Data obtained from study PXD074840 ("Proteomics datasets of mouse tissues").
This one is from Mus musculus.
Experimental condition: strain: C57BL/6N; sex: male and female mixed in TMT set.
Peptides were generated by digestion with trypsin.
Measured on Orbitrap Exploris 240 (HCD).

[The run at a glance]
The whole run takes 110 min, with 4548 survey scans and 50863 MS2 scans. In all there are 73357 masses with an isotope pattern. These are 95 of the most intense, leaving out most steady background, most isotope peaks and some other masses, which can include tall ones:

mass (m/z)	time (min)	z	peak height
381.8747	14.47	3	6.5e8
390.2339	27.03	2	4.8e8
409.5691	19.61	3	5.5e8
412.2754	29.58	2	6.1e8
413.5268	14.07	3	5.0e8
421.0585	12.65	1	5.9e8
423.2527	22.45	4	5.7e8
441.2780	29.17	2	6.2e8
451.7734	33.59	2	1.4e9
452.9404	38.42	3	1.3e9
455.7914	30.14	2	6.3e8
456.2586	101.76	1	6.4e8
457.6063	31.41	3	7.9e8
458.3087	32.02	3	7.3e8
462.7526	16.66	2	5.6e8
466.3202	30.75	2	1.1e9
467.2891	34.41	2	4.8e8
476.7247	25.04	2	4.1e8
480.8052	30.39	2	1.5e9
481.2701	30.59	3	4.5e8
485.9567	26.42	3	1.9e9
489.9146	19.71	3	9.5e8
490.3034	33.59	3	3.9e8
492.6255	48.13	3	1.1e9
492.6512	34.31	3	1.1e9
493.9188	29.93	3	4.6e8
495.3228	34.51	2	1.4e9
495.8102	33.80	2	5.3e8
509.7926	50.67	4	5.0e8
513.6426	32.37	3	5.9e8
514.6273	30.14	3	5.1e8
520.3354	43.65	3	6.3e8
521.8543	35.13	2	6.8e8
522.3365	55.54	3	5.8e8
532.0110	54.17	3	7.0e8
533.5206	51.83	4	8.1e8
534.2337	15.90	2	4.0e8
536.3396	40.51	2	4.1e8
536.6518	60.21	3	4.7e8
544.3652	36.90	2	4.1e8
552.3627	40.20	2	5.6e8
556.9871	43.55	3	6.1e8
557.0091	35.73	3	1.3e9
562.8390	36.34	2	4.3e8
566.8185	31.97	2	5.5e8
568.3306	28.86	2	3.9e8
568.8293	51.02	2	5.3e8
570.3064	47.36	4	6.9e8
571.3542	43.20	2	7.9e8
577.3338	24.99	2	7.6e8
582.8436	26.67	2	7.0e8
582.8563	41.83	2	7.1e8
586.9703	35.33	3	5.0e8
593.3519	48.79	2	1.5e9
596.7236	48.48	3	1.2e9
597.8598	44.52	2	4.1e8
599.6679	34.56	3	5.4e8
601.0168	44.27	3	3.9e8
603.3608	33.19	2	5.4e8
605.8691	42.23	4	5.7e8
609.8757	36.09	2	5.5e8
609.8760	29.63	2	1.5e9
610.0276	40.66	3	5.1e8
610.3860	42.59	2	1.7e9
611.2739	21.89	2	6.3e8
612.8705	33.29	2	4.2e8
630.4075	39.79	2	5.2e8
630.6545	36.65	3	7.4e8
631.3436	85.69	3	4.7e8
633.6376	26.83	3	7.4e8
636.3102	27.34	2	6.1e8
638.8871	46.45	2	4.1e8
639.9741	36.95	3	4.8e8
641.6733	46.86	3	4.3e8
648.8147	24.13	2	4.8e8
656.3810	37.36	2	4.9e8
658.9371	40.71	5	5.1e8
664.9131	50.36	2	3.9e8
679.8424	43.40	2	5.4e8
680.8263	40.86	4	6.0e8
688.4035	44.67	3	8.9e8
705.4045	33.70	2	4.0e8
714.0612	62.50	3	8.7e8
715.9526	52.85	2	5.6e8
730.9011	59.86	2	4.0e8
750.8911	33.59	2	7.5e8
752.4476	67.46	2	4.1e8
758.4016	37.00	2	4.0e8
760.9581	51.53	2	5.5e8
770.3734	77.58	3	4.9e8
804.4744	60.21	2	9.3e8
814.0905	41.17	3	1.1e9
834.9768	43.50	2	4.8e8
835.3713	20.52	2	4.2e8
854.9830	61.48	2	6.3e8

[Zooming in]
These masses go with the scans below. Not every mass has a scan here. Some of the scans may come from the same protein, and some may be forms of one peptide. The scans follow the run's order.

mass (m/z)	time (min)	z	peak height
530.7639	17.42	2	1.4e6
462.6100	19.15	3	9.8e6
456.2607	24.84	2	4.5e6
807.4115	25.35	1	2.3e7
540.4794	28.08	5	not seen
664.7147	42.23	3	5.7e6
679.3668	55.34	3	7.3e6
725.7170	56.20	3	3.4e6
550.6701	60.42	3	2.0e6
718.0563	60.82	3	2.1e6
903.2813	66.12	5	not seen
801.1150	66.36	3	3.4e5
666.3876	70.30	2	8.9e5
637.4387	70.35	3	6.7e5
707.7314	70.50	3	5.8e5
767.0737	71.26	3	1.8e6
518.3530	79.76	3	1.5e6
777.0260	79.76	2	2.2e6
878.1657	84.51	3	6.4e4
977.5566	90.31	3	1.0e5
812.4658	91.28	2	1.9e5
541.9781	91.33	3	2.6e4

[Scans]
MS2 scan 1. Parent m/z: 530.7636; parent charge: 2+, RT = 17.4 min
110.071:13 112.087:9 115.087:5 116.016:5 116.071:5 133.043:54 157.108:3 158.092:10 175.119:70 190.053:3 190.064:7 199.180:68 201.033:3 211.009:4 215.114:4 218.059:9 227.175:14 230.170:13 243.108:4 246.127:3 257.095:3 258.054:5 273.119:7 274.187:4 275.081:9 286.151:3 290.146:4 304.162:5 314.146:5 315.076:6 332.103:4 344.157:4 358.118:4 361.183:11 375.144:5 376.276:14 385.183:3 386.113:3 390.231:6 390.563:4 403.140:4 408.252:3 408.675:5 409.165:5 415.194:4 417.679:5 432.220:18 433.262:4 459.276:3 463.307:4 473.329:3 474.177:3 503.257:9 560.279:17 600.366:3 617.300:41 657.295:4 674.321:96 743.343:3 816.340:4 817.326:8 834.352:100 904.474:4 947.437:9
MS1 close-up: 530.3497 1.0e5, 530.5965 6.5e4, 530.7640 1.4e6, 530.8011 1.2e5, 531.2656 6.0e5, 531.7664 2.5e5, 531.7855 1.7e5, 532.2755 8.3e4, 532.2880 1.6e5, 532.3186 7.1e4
Putative peptide: unassigned

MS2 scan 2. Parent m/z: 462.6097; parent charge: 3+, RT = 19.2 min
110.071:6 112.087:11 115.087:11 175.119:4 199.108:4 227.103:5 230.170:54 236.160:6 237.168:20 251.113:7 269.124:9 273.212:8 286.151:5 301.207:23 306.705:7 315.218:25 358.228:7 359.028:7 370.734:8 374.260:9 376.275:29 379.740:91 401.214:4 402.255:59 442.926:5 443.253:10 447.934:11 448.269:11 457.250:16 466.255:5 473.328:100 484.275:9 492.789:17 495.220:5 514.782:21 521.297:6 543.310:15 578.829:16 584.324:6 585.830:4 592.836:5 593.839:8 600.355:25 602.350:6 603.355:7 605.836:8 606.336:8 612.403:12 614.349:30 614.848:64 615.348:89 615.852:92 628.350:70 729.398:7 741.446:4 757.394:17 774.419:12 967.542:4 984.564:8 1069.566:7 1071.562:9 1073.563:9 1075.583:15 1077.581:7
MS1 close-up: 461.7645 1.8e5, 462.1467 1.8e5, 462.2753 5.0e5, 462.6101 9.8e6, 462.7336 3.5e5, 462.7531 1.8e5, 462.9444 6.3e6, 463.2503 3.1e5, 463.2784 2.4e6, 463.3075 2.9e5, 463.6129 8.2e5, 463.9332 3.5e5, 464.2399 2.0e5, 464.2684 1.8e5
Putative peptide: [TMT6plex]-ATPEERPK[TMT6plex] [0.99]
What each peak is:
ion	m/z
imm. R-17	112.087
internal-TP	199.108
internal-PE	227.103
cleaved tag	230.170
y2^2+	237.168
a1	273.212
internal-ER	286.151
b1	301.207
y3-17^2+	306.705
y3^2+	315.218
y4-18^2+	370.734
a2	374.260
y1	376.275
y4^2+	379.740
b2	402.255
b6^2+	457.250
y2	473.328
y6-17^2+	484.275
y6^2+	492.789
y7^2+	543.310
a4	600.355
y3-17	612.403
b4	628.350
a5	729.398
y4-17	741.446
b5	757.394
y6-17	967.542
y6	984.564

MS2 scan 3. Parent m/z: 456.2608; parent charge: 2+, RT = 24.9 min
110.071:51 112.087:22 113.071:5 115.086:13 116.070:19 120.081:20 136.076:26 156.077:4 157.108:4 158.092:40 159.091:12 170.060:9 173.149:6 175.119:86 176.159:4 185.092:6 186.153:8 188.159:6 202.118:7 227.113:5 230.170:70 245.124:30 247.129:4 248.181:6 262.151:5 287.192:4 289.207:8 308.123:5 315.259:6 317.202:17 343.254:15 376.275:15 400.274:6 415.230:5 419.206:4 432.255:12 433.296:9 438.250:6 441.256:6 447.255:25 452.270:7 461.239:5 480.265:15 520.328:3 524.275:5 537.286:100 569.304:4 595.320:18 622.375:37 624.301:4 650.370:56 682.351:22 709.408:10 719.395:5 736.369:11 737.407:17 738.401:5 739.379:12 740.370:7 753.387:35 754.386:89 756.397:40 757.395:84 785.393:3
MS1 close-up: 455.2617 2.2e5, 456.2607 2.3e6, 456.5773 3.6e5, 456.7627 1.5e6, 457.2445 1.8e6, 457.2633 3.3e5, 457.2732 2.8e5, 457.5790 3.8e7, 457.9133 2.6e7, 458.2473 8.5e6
Putative peptide: unidentified

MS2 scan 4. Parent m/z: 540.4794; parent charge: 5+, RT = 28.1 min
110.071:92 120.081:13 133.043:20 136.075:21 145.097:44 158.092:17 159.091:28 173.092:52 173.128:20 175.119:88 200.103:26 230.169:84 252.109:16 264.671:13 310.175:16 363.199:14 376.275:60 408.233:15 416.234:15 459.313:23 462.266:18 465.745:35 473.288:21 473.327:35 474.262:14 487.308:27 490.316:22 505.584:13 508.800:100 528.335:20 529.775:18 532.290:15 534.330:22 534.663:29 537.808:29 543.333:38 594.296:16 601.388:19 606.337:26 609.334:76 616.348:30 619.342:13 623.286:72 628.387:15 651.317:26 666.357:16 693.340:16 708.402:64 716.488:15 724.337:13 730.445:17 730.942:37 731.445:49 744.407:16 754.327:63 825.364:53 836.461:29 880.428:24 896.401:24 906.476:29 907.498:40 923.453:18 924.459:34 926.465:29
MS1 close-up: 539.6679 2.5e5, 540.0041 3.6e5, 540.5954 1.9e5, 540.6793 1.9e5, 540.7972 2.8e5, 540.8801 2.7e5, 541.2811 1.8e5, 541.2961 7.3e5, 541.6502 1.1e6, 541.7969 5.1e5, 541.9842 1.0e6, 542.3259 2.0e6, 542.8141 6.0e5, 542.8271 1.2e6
Putative peptide: [TMT6plex]-RSAGVDDQENWHEGK[TMT6plex]ENIR [0.99]
What each peak is:
ion	m/z
imm. H	110.071
y1-17	158.092
imm. W	159.091
y1	175.119
cleaved tag	230.169
b6^2+	408.233
b7^2+	465.745
y6^2+	473.288
b8^2+	529.775
y7^2+	537.808
b9^2+	594.296
y8^2+	606.337
b10^2+	651.317

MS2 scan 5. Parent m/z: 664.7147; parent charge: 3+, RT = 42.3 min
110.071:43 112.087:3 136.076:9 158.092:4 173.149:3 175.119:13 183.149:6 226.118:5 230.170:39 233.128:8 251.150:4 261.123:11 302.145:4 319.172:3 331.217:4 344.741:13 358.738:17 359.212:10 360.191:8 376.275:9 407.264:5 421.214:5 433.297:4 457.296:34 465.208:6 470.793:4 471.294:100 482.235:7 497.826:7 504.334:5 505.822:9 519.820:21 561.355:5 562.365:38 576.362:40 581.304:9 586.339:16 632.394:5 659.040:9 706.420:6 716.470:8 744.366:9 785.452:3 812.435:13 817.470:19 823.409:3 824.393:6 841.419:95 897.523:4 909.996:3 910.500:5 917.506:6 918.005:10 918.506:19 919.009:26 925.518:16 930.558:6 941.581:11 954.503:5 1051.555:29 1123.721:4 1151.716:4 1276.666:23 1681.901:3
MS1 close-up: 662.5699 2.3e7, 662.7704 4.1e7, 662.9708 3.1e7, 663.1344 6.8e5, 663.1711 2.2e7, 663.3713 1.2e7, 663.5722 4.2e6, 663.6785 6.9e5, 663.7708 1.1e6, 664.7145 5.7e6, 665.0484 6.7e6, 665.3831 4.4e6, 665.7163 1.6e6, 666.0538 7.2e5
Putative peptide: [TMT6plex]-EK[TMT6plex]PQPIPYVYGSR [0.99]
What each peak is:
ion	m/z
imm. R-17	112.087
imm. Y	136.076
y1-17	158.092
y1	175.119
internal-PQ	226.118
cleaved tag	230.170
internal-PY-28	233.128
internal-PY	261.123
y3-17	302.145
y3	319.172
a1	331.217
b2^2+	358.738
b1	359.212
internal-PYV	360.191
b3^2+	407.264
y7^2+	421.214
y4-17	465.208
b4^2+	471.294
y4	482.235
b5^2+	519.820
b6^2+	576.362
y5	581.304
p-17^3+	659.040
b8^2+	706.420
b2	716.470
y6	744.366
y12^2+	817.470
y7-18	823.409
y7-17	824.393
y7	841.419
b4	941.581
y8	954.503
y9	1051.555
a6	1123.721
b6	1151.716
y11	1276.666

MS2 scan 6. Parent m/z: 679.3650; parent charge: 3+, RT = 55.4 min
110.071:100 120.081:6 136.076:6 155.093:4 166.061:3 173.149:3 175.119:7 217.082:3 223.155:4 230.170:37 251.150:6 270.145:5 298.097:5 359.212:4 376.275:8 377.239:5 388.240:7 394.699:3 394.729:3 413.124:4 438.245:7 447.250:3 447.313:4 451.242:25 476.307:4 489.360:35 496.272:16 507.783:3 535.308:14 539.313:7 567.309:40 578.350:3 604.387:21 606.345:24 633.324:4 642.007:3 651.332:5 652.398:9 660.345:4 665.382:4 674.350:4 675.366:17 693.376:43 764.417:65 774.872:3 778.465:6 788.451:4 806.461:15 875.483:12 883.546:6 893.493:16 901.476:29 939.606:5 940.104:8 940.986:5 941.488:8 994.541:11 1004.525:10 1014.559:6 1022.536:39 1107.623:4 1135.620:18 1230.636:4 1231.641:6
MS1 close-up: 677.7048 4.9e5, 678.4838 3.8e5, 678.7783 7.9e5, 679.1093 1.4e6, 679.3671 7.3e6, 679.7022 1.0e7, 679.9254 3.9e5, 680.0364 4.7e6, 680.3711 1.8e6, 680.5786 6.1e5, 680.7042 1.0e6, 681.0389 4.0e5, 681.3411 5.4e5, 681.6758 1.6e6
Putative peptide: none found

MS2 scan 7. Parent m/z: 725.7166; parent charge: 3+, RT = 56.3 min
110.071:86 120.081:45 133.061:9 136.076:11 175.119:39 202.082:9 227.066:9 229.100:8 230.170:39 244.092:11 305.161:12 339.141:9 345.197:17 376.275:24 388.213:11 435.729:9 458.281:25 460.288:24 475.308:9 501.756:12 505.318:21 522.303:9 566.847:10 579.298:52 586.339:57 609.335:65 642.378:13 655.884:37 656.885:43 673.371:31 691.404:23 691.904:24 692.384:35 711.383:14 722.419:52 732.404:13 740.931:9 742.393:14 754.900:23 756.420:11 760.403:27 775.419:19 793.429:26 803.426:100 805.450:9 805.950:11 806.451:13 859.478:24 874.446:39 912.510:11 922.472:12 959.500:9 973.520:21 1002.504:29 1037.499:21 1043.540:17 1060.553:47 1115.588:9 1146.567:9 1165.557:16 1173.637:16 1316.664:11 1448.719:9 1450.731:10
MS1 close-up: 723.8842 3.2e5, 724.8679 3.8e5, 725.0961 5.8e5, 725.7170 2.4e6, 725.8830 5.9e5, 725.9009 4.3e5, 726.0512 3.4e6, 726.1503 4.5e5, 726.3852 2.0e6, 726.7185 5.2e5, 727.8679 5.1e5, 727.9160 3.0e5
Putative peptide: [TMT6plex]-DLQSSNQLSNHISSLFR [0.99]
What each peak is:
ion	m/z
imm. H	110.071
imm. F	120.081
y1	175.119
internal-SN	202.082
cleaved tag	230.170
y2-17	305.161
internal-SNH	339.141
b1	345.197
b2	458.281
y4	522.303
b3	586.339
y5	609.335
b4	673.371
y6	722.419
a5	732.404
b5-18	742.393
b5	760.403
y7	859.478
b6	874.446
y8	973.520
b7	1002.504
y9	1060.553
b8	1115.588
y10	1173.637
b10	1316.664

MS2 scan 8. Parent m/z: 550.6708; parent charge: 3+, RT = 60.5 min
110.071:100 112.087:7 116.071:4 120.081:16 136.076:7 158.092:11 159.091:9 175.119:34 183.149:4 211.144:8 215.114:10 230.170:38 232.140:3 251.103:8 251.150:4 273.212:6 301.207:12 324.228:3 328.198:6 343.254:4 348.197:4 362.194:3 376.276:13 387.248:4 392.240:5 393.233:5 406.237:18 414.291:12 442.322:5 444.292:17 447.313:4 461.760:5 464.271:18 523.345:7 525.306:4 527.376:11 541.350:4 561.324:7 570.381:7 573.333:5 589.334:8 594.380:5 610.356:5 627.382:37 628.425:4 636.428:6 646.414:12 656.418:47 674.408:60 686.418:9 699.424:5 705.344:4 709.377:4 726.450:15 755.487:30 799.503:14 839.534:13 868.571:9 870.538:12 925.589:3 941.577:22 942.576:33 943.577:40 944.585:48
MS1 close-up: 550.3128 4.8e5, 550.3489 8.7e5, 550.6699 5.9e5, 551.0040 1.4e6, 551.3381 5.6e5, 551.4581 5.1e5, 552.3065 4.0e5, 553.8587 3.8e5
Putative peptide: [TMT6plex]-YAPLHLVPLIER [0.99]
What each peak is:
ion	m/z
imm. H	110.071
imm. R-17	112.087
imm. Y	136.076
y1-17	158.092
y1	175.119
cleaved tag	230.170
internal-PLI	324.228
b1	393.233
b5^2+	406.237
b2	464.271
b3	561.324
y5-17	610.356
y5	627.382
a4	646.414
b4	674.408
y6	726.450
y7	839.534
Likely also present: [TMT6plex]-ALLEVLGR (2+, m/z 550.36): y2 232.140, b2 414.291, y4 444.292, b3 527.376, y5 573.333, b4 656.418, y6 686.418, b5 755.487, y7 799.503, b6 868.571, b7 925.589

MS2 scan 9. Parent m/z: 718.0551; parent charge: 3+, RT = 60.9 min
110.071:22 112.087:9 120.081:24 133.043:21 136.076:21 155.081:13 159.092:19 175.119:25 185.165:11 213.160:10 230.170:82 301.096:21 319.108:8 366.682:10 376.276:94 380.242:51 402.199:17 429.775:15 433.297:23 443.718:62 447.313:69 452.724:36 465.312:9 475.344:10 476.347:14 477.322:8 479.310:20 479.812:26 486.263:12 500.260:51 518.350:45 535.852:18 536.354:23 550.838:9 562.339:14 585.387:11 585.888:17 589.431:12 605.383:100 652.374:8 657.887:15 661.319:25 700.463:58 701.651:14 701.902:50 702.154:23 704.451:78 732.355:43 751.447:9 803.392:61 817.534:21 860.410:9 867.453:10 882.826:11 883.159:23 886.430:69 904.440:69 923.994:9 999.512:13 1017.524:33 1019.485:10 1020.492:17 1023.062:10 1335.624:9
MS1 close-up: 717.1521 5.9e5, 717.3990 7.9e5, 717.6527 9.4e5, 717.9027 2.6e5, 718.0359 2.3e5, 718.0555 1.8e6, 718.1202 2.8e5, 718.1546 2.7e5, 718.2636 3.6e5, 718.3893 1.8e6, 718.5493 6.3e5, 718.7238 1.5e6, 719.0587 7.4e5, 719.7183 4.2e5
Putative peptide: [TMT6plex]-ADMGGAATIC[Carbamidomethyl]SAIVSAAK[TMT6plex] [0.99]
What each peak is:
ion	m/z
imm. C(cam)	133.043
internal-IV-28	185.165
internal-IV	213.160
cleaved tag	230.170
internal-C[Carbamidomethyl]SA-18	301.096
internal-C[Carbamidomethyl]SA	319.108
y1	376.276
y2	447.313
y3	518.350
y4	605.383
b5	661.319
y12-18^2+	701.902
y5	704.451
b6	732.355
b7	803.392
y6	817.534
b8-18	886.430
b8	904.440
b9-18	999.512
b9	1017.524
b12	1335.624

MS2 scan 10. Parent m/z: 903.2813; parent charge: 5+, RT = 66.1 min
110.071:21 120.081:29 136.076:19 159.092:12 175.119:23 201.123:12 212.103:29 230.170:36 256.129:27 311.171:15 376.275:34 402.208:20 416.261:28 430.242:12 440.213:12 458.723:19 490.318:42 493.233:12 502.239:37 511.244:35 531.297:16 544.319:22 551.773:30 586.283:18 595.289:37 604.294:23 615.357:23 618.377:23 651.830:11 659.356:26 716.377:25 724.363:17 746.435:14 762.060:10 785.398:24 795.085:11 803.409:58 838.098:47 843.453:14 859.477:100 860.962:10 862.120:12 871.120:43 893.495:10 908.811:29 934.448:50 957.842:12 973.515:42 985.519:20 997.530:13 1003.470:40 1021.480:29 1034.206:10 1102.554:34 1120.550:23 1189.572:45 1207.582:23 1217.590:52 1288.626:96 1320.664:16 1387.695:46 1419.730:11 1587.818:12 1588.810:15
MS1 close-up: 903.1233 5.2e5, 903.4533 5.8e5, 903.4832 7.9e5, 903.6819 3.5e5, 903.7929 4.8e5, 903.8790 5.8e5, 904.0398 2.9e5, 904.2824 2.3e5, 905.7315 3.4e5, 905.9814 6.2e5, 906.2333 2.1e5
Putative peptide: [TMT6plex]-AGSTALYWAC[Carbamidomethyl]HGGHK[TMT6plex]DIVEVLFTQPNVELNQQNK[TMT6plex] [0.90]
What each peak is:
ion	m/z
imm. H	110.071
imm. F	120.081
imm. Y	136.076
imm. W	159.092
cleaved tag	230.170
internal-PNV	311.171
y1	376.275
internal-PNVE	440.213
y2	490.318
y3	618.377
y4	746.435
b17^3+	762.060
b18^3+	795.085
b19^3+	838.098
y5-17	843.453
b20^3+	871.120
b7	893.495
b21^3+	908.811
b22^3+	957.842
b24^3+	1034.206

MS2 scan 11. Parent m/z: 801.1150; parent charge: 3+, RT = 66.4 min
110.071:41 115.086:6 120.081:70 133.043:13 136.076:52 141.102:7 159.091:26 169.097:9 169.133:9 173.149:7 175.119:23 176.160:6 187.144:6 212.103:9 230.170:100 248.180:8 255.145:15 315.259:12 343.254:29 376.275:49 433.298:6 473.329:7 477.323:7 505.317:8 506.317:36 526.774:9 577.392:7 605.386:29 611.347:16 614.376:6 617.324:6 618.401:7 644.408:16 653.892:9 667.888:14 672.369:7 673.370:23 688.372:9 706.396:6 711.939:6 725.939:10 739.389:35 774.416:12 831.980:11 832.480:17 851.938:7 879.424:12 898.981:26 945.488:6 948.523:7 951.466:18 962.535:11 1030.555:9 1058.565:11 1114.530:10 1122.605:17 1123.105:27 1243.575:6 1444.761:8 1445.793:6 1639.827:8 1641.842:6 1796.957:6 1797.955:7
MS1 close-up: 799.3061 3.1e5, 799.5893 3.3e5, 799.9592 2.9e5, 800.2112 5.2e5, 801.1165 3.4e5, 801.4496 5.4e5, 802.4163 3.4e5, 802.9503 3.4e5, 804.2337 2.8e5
Putative peptide: [TMT6plex]-LYVPVK[TMT6plex]EYPDFNFVGR [0.99]
What each peak is:
ion	m/z
imm. F	120.081
imm. Y	136.076
y1	175.119
cleaved tag	230.170
a1	315.259
b1	343.254
b2	506.317
a3	577.392
b3	605.386
b7^2+	644.408
b8^2+	725.939
y6	739.389
b10^2+	831.980
b10^2+ isotope	832.480
y13^2+	898.981
y14^2+	948.523
y8	951.466
b12^2+	962.535
y9	1114.530
y10	1243.575
y13	1796.957
y13 isotope	1797.955

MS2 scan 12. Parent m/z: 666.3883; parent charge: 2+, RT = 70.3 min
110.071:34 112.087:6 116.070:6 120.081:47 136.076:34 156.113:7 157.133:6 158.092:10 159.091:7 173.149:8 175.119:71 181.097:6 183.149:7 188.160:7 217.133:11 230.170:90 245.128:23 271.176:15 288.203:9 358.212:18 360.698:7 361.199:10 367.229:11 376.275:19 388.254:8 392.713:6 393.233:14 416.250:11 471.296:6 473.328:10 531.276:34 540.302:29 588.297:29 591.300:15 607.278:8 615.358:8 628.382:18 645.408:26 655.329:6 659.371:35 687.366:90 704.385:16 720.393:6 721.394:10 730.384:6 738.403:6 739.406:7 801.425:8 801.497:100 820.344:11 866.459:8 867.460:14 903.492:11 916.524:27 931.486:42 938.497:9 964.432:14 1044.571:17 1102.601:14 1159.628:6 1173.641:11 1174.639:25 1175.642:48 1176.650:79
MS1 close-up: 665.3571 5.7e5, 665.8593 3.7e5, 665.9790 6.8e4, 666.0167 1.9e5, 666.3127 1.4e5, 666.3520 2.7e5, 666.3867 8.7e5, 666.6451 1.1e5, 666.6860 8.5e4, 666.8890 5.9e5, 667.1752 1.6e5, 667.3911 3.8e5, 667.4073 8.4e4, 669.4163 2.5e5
Putative peptide: [TMT6plex]-WDGVPFILR [0.99]
What each peak is:
ion	m/z
imm. R-17	112.087
imm. F	120.081
y1-17	158.092
imm. W	159.091
y1	175.119
internal-PF-28	217.133
cleaved tag	230.170
internal-PF	245.128
y2-17	271.176
y2	288.203
internal-PFI	358.212
a1	388.254
b1	416.250
internal-PFIL	471.296
b2	531.276
b3	588.297
y5-17	628.382
y5	645.408
a4	659.371
b4	687.366
y7	801.497
a6	903.492
y8	916.524
b6	931.486
b7	1044.571

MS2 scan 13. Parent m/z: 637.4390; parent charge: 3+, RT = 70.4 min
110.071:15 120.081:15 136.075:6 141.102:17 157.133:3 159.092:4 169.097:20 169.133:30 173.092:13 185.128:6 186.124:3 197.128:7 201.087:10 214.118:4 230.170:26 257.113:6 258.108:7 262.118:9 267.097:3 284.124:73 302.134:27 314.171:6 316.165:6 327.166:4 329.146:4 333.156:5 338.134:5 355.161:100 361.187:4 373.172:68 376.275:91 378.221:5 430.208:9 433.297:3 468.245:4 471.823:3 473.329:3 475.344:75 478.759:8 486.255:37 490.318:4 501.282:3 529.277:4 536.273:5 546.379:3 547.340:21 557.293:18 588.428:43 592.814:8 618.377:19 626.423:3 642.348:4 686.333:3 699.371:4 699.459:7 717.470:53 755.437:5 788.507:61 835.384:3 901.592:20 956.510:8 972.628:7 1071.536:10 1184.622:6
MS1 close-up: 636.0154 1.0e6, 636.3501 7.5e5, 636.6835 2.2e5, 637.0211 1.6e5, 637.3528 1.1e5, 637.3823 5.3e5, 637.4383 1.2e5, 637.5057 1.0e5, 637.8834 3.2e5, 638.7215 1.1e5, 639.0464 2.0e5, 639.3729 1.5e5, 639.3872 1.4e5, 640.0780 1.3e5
Putative peptide: [TMT6plex]-K[TMT6plex]LLEPVLLLGK[TMT6plex] [0.35]
What each peak is:
ion	m/z
cleaved tag	230.170
y1	376.275
y2	433.297
b4^2+	471.823
y3	546.379
b7^2+	626.423

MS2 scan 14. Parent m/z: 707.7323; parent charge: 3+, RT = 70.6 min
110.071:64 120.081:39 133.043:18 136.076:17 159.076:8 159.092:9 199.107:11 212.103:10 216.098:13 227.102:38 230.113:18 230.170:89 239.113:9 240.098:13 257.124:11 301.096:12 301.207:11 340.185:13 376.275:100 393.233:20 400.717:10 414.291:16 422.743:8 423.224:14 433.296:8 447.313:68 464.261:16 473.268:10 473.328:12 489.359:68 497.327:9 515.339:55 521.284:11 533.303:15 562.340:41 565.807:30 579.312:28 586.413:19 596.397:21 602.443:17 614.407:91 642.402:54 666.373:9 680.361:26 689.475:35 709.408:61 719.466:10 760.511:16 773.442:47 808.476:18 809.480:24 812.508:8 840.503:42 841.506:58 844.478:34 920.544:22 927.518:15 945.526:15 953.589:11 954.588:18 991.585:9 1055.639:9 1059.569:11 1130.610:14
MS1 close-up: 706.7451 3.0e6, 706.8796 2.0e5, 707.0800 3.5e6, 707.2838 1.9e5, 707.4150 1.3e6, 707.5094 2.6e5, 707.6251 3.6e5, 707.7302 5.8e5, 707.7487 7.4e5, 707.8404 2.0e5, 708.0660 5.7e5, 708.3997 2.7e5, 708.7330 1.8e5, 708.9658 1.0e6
Putative peptide: [TMT6plex]-LALDMATNAAC[Carbamidomethyl]ASLLK[TMT6plex] [0.99]
What each peak is:
ion	m/z
imm. C(cam)	133.043
cleaved tag	230.170
internal-NAA	257.124
y1	376.275
b2	414.291
y2	489.359
y3	602.443
b4	642.402
y4	689.475
y5	760.511
b5	773.442
b6	844.478
y6	920.544
b7-18	927.518
b7	945.526
y7	991.585
b8	1059.569
b9	1130.610
Likely also present: [TMT6plex]-ALTVPELTQQVFDAK[TMT6plex] (3+, m/z 706.75): y2 447.313, b3 515.339, y3 562.340, b4 614.407, y4 709.408, y5 808.476, b6 840.503, b7 953.589

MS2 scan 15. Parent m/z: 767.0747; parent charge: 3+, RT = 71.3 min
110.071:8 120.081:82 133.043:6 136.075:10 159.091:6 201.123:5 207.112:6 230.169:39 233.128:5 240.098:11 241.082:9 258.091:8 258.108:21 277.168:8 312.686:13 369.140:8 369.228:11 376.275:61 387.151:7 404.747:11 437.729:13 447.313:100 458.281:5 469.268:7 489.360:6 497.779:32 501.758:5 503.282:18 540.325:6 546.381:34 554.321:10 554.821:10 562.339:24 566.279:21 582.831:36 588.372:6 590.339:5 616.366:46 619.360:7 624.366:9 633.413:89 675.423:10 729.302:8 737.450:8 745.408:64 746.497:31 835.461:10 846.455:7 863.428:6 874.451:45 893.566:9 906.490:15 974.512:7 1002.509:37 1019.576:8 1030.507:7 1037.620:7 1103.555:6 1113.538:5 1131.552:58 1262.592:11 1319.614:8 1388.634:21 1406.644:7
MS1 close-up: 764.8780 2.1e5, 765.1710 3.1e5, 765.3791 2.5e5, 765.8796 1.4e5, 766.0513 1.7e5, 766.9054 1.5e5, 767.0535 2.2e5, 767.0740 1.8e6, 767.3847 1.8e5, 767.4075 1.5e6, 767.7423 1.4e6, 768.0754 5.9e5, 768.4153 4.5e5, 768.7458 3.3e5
Putative peptide: [TMT6plex]-SWIEEQEMGSFLSVAK[TMT6plex] [0.99]
What each peak is:
ion	m/z
imm. F	120.081
imm. W	159.091
internal-LS	201.123
cleaved tag	230.169
internal-EQ-18	240.098
internal-EQ	258.108
internal-EEQ-18	369.140
y1	376.275
internal-EEQ	387.151
y2	447.313
b2	503.282
y3	546.381
a3	588.372
b3	616.366
y4	633.413
b4	745.408
y5	746.497
a5	846.455
b5	874.451
y6	893.566
a6	974.512
b6	1002.509
y8	1037.620
a7	1103.555
b7-18	1113.538
b7	1131.552
b8	1262.592
b9	1319.614
b10-18	1388.634
b10	1406.644

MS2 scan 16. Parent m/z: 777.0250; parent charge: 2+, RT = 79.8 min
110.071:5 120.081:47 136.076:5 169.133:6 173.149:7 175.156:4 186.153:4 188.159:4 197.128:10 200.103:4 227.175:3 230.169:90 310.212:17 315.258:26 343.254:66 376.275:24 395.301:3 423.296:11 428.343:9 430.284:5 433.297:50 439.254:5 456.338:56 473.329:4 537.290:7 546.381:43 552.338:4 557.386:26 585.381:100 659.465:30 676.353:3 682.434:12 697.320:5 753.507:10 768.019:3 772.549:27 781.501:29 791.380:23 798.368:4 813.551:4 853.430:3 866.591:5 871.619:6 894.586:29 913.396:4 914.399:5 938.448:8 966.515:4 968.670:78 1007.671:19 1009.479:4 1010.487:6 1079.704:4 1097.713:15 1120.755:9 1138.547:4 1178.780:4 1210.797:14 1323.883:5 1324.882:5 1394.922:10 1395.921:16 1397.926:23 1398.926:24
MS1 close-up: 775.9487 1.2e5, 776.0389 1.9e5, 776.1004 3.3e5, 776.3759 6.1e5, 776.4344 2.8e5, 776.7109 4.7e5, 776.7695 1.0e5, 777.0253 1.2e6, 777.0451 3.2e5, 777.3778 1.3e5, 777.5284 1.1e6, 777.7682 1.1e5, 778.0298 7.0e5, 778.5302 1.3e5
Putative peptide: [TMT6plex]-LLEPVLLLGK[TMT6plex] [0.99]
What each peak is:
ion	m/z
internal-PV-28	169.133
internal-PV	197.128
internal-LL	227.175
cleaved tag	230.169
internal-PVL	310.212
a1	315.258
b1	343.254
y1	376.275
internal-PVLL	423.296
a2	428.343
y2	433.297
internal-LEPV	439.254
b2	456.338
y3	546.381
a3	557.386
b3	585.381
y4	659.465
b4	682.434
a5	753.507
p-18^2+	768.019
y5	772.549
b5	781.501
a6	866.591
y6	871.619
b6	894.586
y7	968.670
b7	1007.671
y8-18	1079.704
y8	1097.713
b8	1120.755
y9	1210.797

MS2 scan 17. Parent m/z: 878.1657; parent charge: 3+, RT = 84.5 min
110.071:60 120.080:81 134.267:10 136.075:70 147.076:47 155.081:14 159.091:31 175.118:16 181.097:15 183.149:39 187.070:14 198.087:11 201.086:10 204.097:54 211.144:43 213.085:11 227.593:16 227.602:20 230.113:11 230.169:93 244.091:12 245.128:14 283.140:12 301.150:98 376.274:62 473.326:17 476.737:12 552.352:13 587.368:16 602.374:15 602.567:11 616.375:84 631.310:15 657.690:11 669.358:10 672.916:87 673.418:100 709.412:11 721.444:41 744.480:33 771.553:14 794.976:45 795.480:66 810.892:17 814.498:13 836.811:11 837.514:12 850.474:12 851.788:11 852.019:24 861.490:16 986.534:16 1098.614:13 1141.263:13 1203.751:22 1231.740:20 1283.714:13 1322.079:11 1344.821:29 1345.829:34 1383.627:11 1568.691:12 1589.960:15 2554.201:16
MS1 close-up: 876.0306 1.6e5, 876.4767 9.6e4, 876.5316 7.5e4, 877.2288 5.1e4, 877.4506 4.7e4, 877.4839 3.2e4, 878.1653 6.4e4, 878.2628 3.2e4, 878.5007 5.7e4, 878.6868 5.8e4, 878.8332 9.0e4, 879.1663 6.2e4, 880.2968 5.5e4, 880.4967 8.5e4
Putative peptide: [TMT6plex]-LK[TMT6plex]APFSELPFLPLYQEPGQ [0.90]
What each peak is:
ion	m/z
imm. F	120.080
imm. Y	136.075
y1	147.076
y2-17	187.070
y2	204.097
cleaved tag	230.169
y3-18	283.140
y3	301.150
b7^2+	616.375
internal-PLYQE	631.310
b8^2+	672.916
internal-K[TMT6plex]APF	673.418
b9^2+	721.444
b3	771.553
b10^2+	794.976
b10^2+ isotope	795.480
a7	1203.751
b7	1231.740
b8	1344.821
b8 isotope	1345.829

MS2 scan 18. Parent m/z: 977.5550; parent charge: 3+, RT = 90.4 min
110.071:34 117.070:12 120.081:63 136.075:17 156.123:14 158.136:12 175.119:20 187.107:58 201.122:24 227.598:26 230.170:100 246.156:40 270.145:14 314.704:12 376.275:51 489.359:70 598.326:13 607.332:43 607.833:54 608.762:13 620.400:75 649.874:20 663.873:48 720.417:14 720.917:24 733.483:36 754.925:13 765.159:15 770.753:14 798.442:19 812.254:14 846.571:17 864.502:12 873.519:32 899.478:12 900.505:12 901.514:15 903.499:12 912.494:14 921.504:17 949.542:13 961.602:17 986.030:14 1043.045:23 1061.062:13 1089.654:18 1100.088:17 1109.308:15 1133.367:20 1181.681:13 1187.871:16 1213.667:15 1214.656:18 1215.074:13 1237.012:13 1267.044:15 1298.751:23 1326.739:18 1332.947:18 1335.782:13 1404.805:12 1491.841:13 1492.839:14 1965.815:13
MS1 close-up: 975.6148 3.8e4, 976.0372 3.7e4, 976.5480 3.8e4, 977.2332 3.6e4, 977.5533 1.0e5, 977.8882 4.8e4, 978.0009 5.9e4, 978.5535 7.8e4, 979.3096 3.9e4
Putative peptide: [TMT6plex]-RIEC[Carbamidomethyl]LPASGLLSSLDQDLLMLK[TMT6plex] [0.99]
What each peak is:
ion	m/z
cleaved tag	230.170
b3^2+	314.704
y1	376.275
y2	489.359
b9-18^2+	598.326
b9^2+	607.332
b9^2+ isotope	607.833
y3	620.400
b10^2+	663.873
b11^2+	720.417
y4	733.483
b12-18^2+	754.925
b13-18^2+	798.442
y5	846.571
a5	873.519
b5	901.514
b15-18^2+	912.494
b15^2+	921.504
y6	961.602
b17^2+	1043.045
y7	1089.654
b9	1213.667
a10	1298.751
b10	1326.739
y10	1404.805
y11	1491.841
y11 isotope	1492.839

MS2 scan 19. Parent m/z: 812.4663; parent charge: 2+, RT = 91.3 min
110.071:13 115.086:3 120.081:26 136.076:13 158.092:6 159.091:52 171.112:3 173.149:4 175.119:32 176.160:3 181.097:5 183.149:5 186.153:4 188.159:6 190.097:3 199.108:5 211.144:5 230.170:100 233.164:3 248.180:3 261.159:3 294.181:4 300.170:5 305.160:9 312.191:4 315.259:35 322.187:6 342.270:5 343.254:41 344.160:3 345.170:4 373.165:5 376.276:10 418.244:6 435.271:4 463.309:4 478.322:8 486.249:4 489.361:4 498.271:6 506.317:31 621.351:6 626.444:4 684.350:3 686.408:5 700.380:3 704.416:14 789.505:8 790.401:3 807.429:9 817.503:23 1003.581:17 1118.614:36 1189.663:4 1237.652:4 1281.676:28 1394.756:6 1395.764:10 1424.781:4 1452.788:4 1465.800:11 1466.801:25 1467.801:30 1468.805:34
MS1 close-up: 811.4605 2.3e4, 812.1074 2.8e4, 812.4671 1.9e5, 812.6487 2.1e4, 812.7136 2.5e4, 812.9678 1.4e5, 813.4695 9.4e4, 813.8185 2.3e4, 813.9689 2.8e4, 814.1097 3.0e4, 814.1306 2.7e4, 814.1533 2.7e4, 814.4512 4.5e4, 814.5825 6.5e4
Putative peptide: [TMT6plex]-IYPTIWWLFR [0.99]
What each peak is:
ion	m/z
imm. F	120.081
imm. Y	136.076
y1-17	158.092
imm. W	159.091
internal-PT-28	171.112
y1	175.119
internal-PT-18	181.097
internal-PT	199.108
cleaved tag	230.170
internal-LF-28	233.164
internal-LF	261.159
internal-PTI-18	294.181
internal-IW	300.170
y2-17	305.160
internal-PTI	312.191
a1	315.259
y2	322.187
b1	343.254
internal-WW-28	345.170
internal-WW	373.165
y3-17	418.244
y3	435.271
a2	478.322
internal-IWW	486.249
internal-PTIW	498.271
b2	506.317
y4	621.351
internal-PTIWW	684.350
b4-18	686.408
b4	704.416
a5	789.505
y5-17	790.401
y5	807.429
b5	817.503
b6	1003.581
y8	1118.614
b7	1189.663
y9	1281.676

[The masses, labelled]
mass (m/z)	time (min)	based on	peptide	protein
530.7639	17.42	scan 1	unknown	-
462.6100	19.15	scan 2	[TMT6plex]-ATPEERPK[TMT6plex]	G6pdx (or a close relative)
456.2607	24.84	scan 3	unknown	-
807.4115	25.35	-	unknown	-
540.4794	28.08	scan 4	[TMT6plex]-RSAGVDDQENWHEGK[TMT6plex]ENIR	Lap3
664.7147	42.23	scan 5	[TMT6plex]-EK[TMT6plex]PQPIPYVYGSR	G6pdx
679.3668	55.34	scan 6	unknown	-
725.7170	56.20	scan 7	[TMT6plex]-DLQSSNQLSNHISSLFR	G6pdx (or a close relative)
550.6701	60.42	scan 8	[TMT6plex]-YAPLHLVPLIER	Cyfip1 (or a close relative)
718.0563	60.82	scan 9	[TMT6plex]-ADMGGAATIC[Carbamidomethyl]SAIVSAAK[TMT6plex]	Lap3
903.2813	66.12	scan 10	[TMT6plex]-AGSTALYWAC[Carbamidomethyl]HGGHK[TMT6plex]DIVEVLFTQPNVELNQQNK[TMT6plex]	Ostf1
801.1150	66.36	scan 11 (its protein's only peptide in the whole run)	[TMT6plex]-LYVPVK[TMT6plex]EYPDFNFVGR	Qki (rests on one peptide)
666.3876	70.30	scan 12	[TMT6plex]-WDGVPFILR	G6pdx (or a close relative)
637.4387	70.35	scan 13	[TMT6plex]-K[TMT6plex]LLEPVLLLGK[TMT6plex] (only a guess)	Rps16, if the peptide is right
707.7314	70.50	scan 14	[TMT6plex]-LALDMATNAAC[Carbamidomethyl]ASLLK[TMT6plex]	Ostf1
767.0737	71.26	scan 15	[TMT6plex]-SWIEEQEMGSFLSVAK[TMT6plex]	Lap3
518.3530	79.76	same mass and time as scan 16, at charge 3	[TMT6plex]-LLEPVLLLGK[TMT6plex]	Rps16
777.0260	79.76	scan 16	[TMT6plex]-LLEPVLLLGK[TMT6plex]	Rps16
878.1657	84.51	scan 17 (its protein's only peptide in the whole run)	[TMT6plex]-LK[TMT6plex]APFSELPFLPLYQEPGQ	Nrip2 (rests on one peptide)
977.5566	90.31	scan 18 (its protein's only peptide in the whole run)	[TMT6plex]-RIEC[Carbamidomethyl]LPASGLLSSLDQDLLMLK[TMT6plex]	Osbpl11 (rests on one peptide)
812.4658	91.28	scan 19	[TMT6plex]-IYPTIWWLFR	G6pdx (or a close relative)
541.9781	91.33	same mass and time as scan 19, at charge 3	[TMT6plex]-IYPTIWWLFR	G6pdx (or a close relative)

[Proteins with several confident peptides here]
- Scans 2, 5, 7, 12 and 19: 5 peptides of Glucose-6-phosphate 1-dehydrogenase X (G6pdx, Q00612). These scans cover residues 48-57, 90-97, 176-192, 349-357 and 475-487 of its 515 residues. 4 of the peptides could also come from a close relative.
- Scans 4, 9 and 15: 3 peptides of Cytosol aminopeptidase (Lap3, Q9CPY7). These scans cover residues 104-122, 238-253 and 304-321 of its 519 residues.
- Scans 10 and 14: 2 peptides of Osteoclast-stimulating factor 1 (Ostf1, Q62422). These scans cover residues 105-138 and 175-190 of its 215 residues.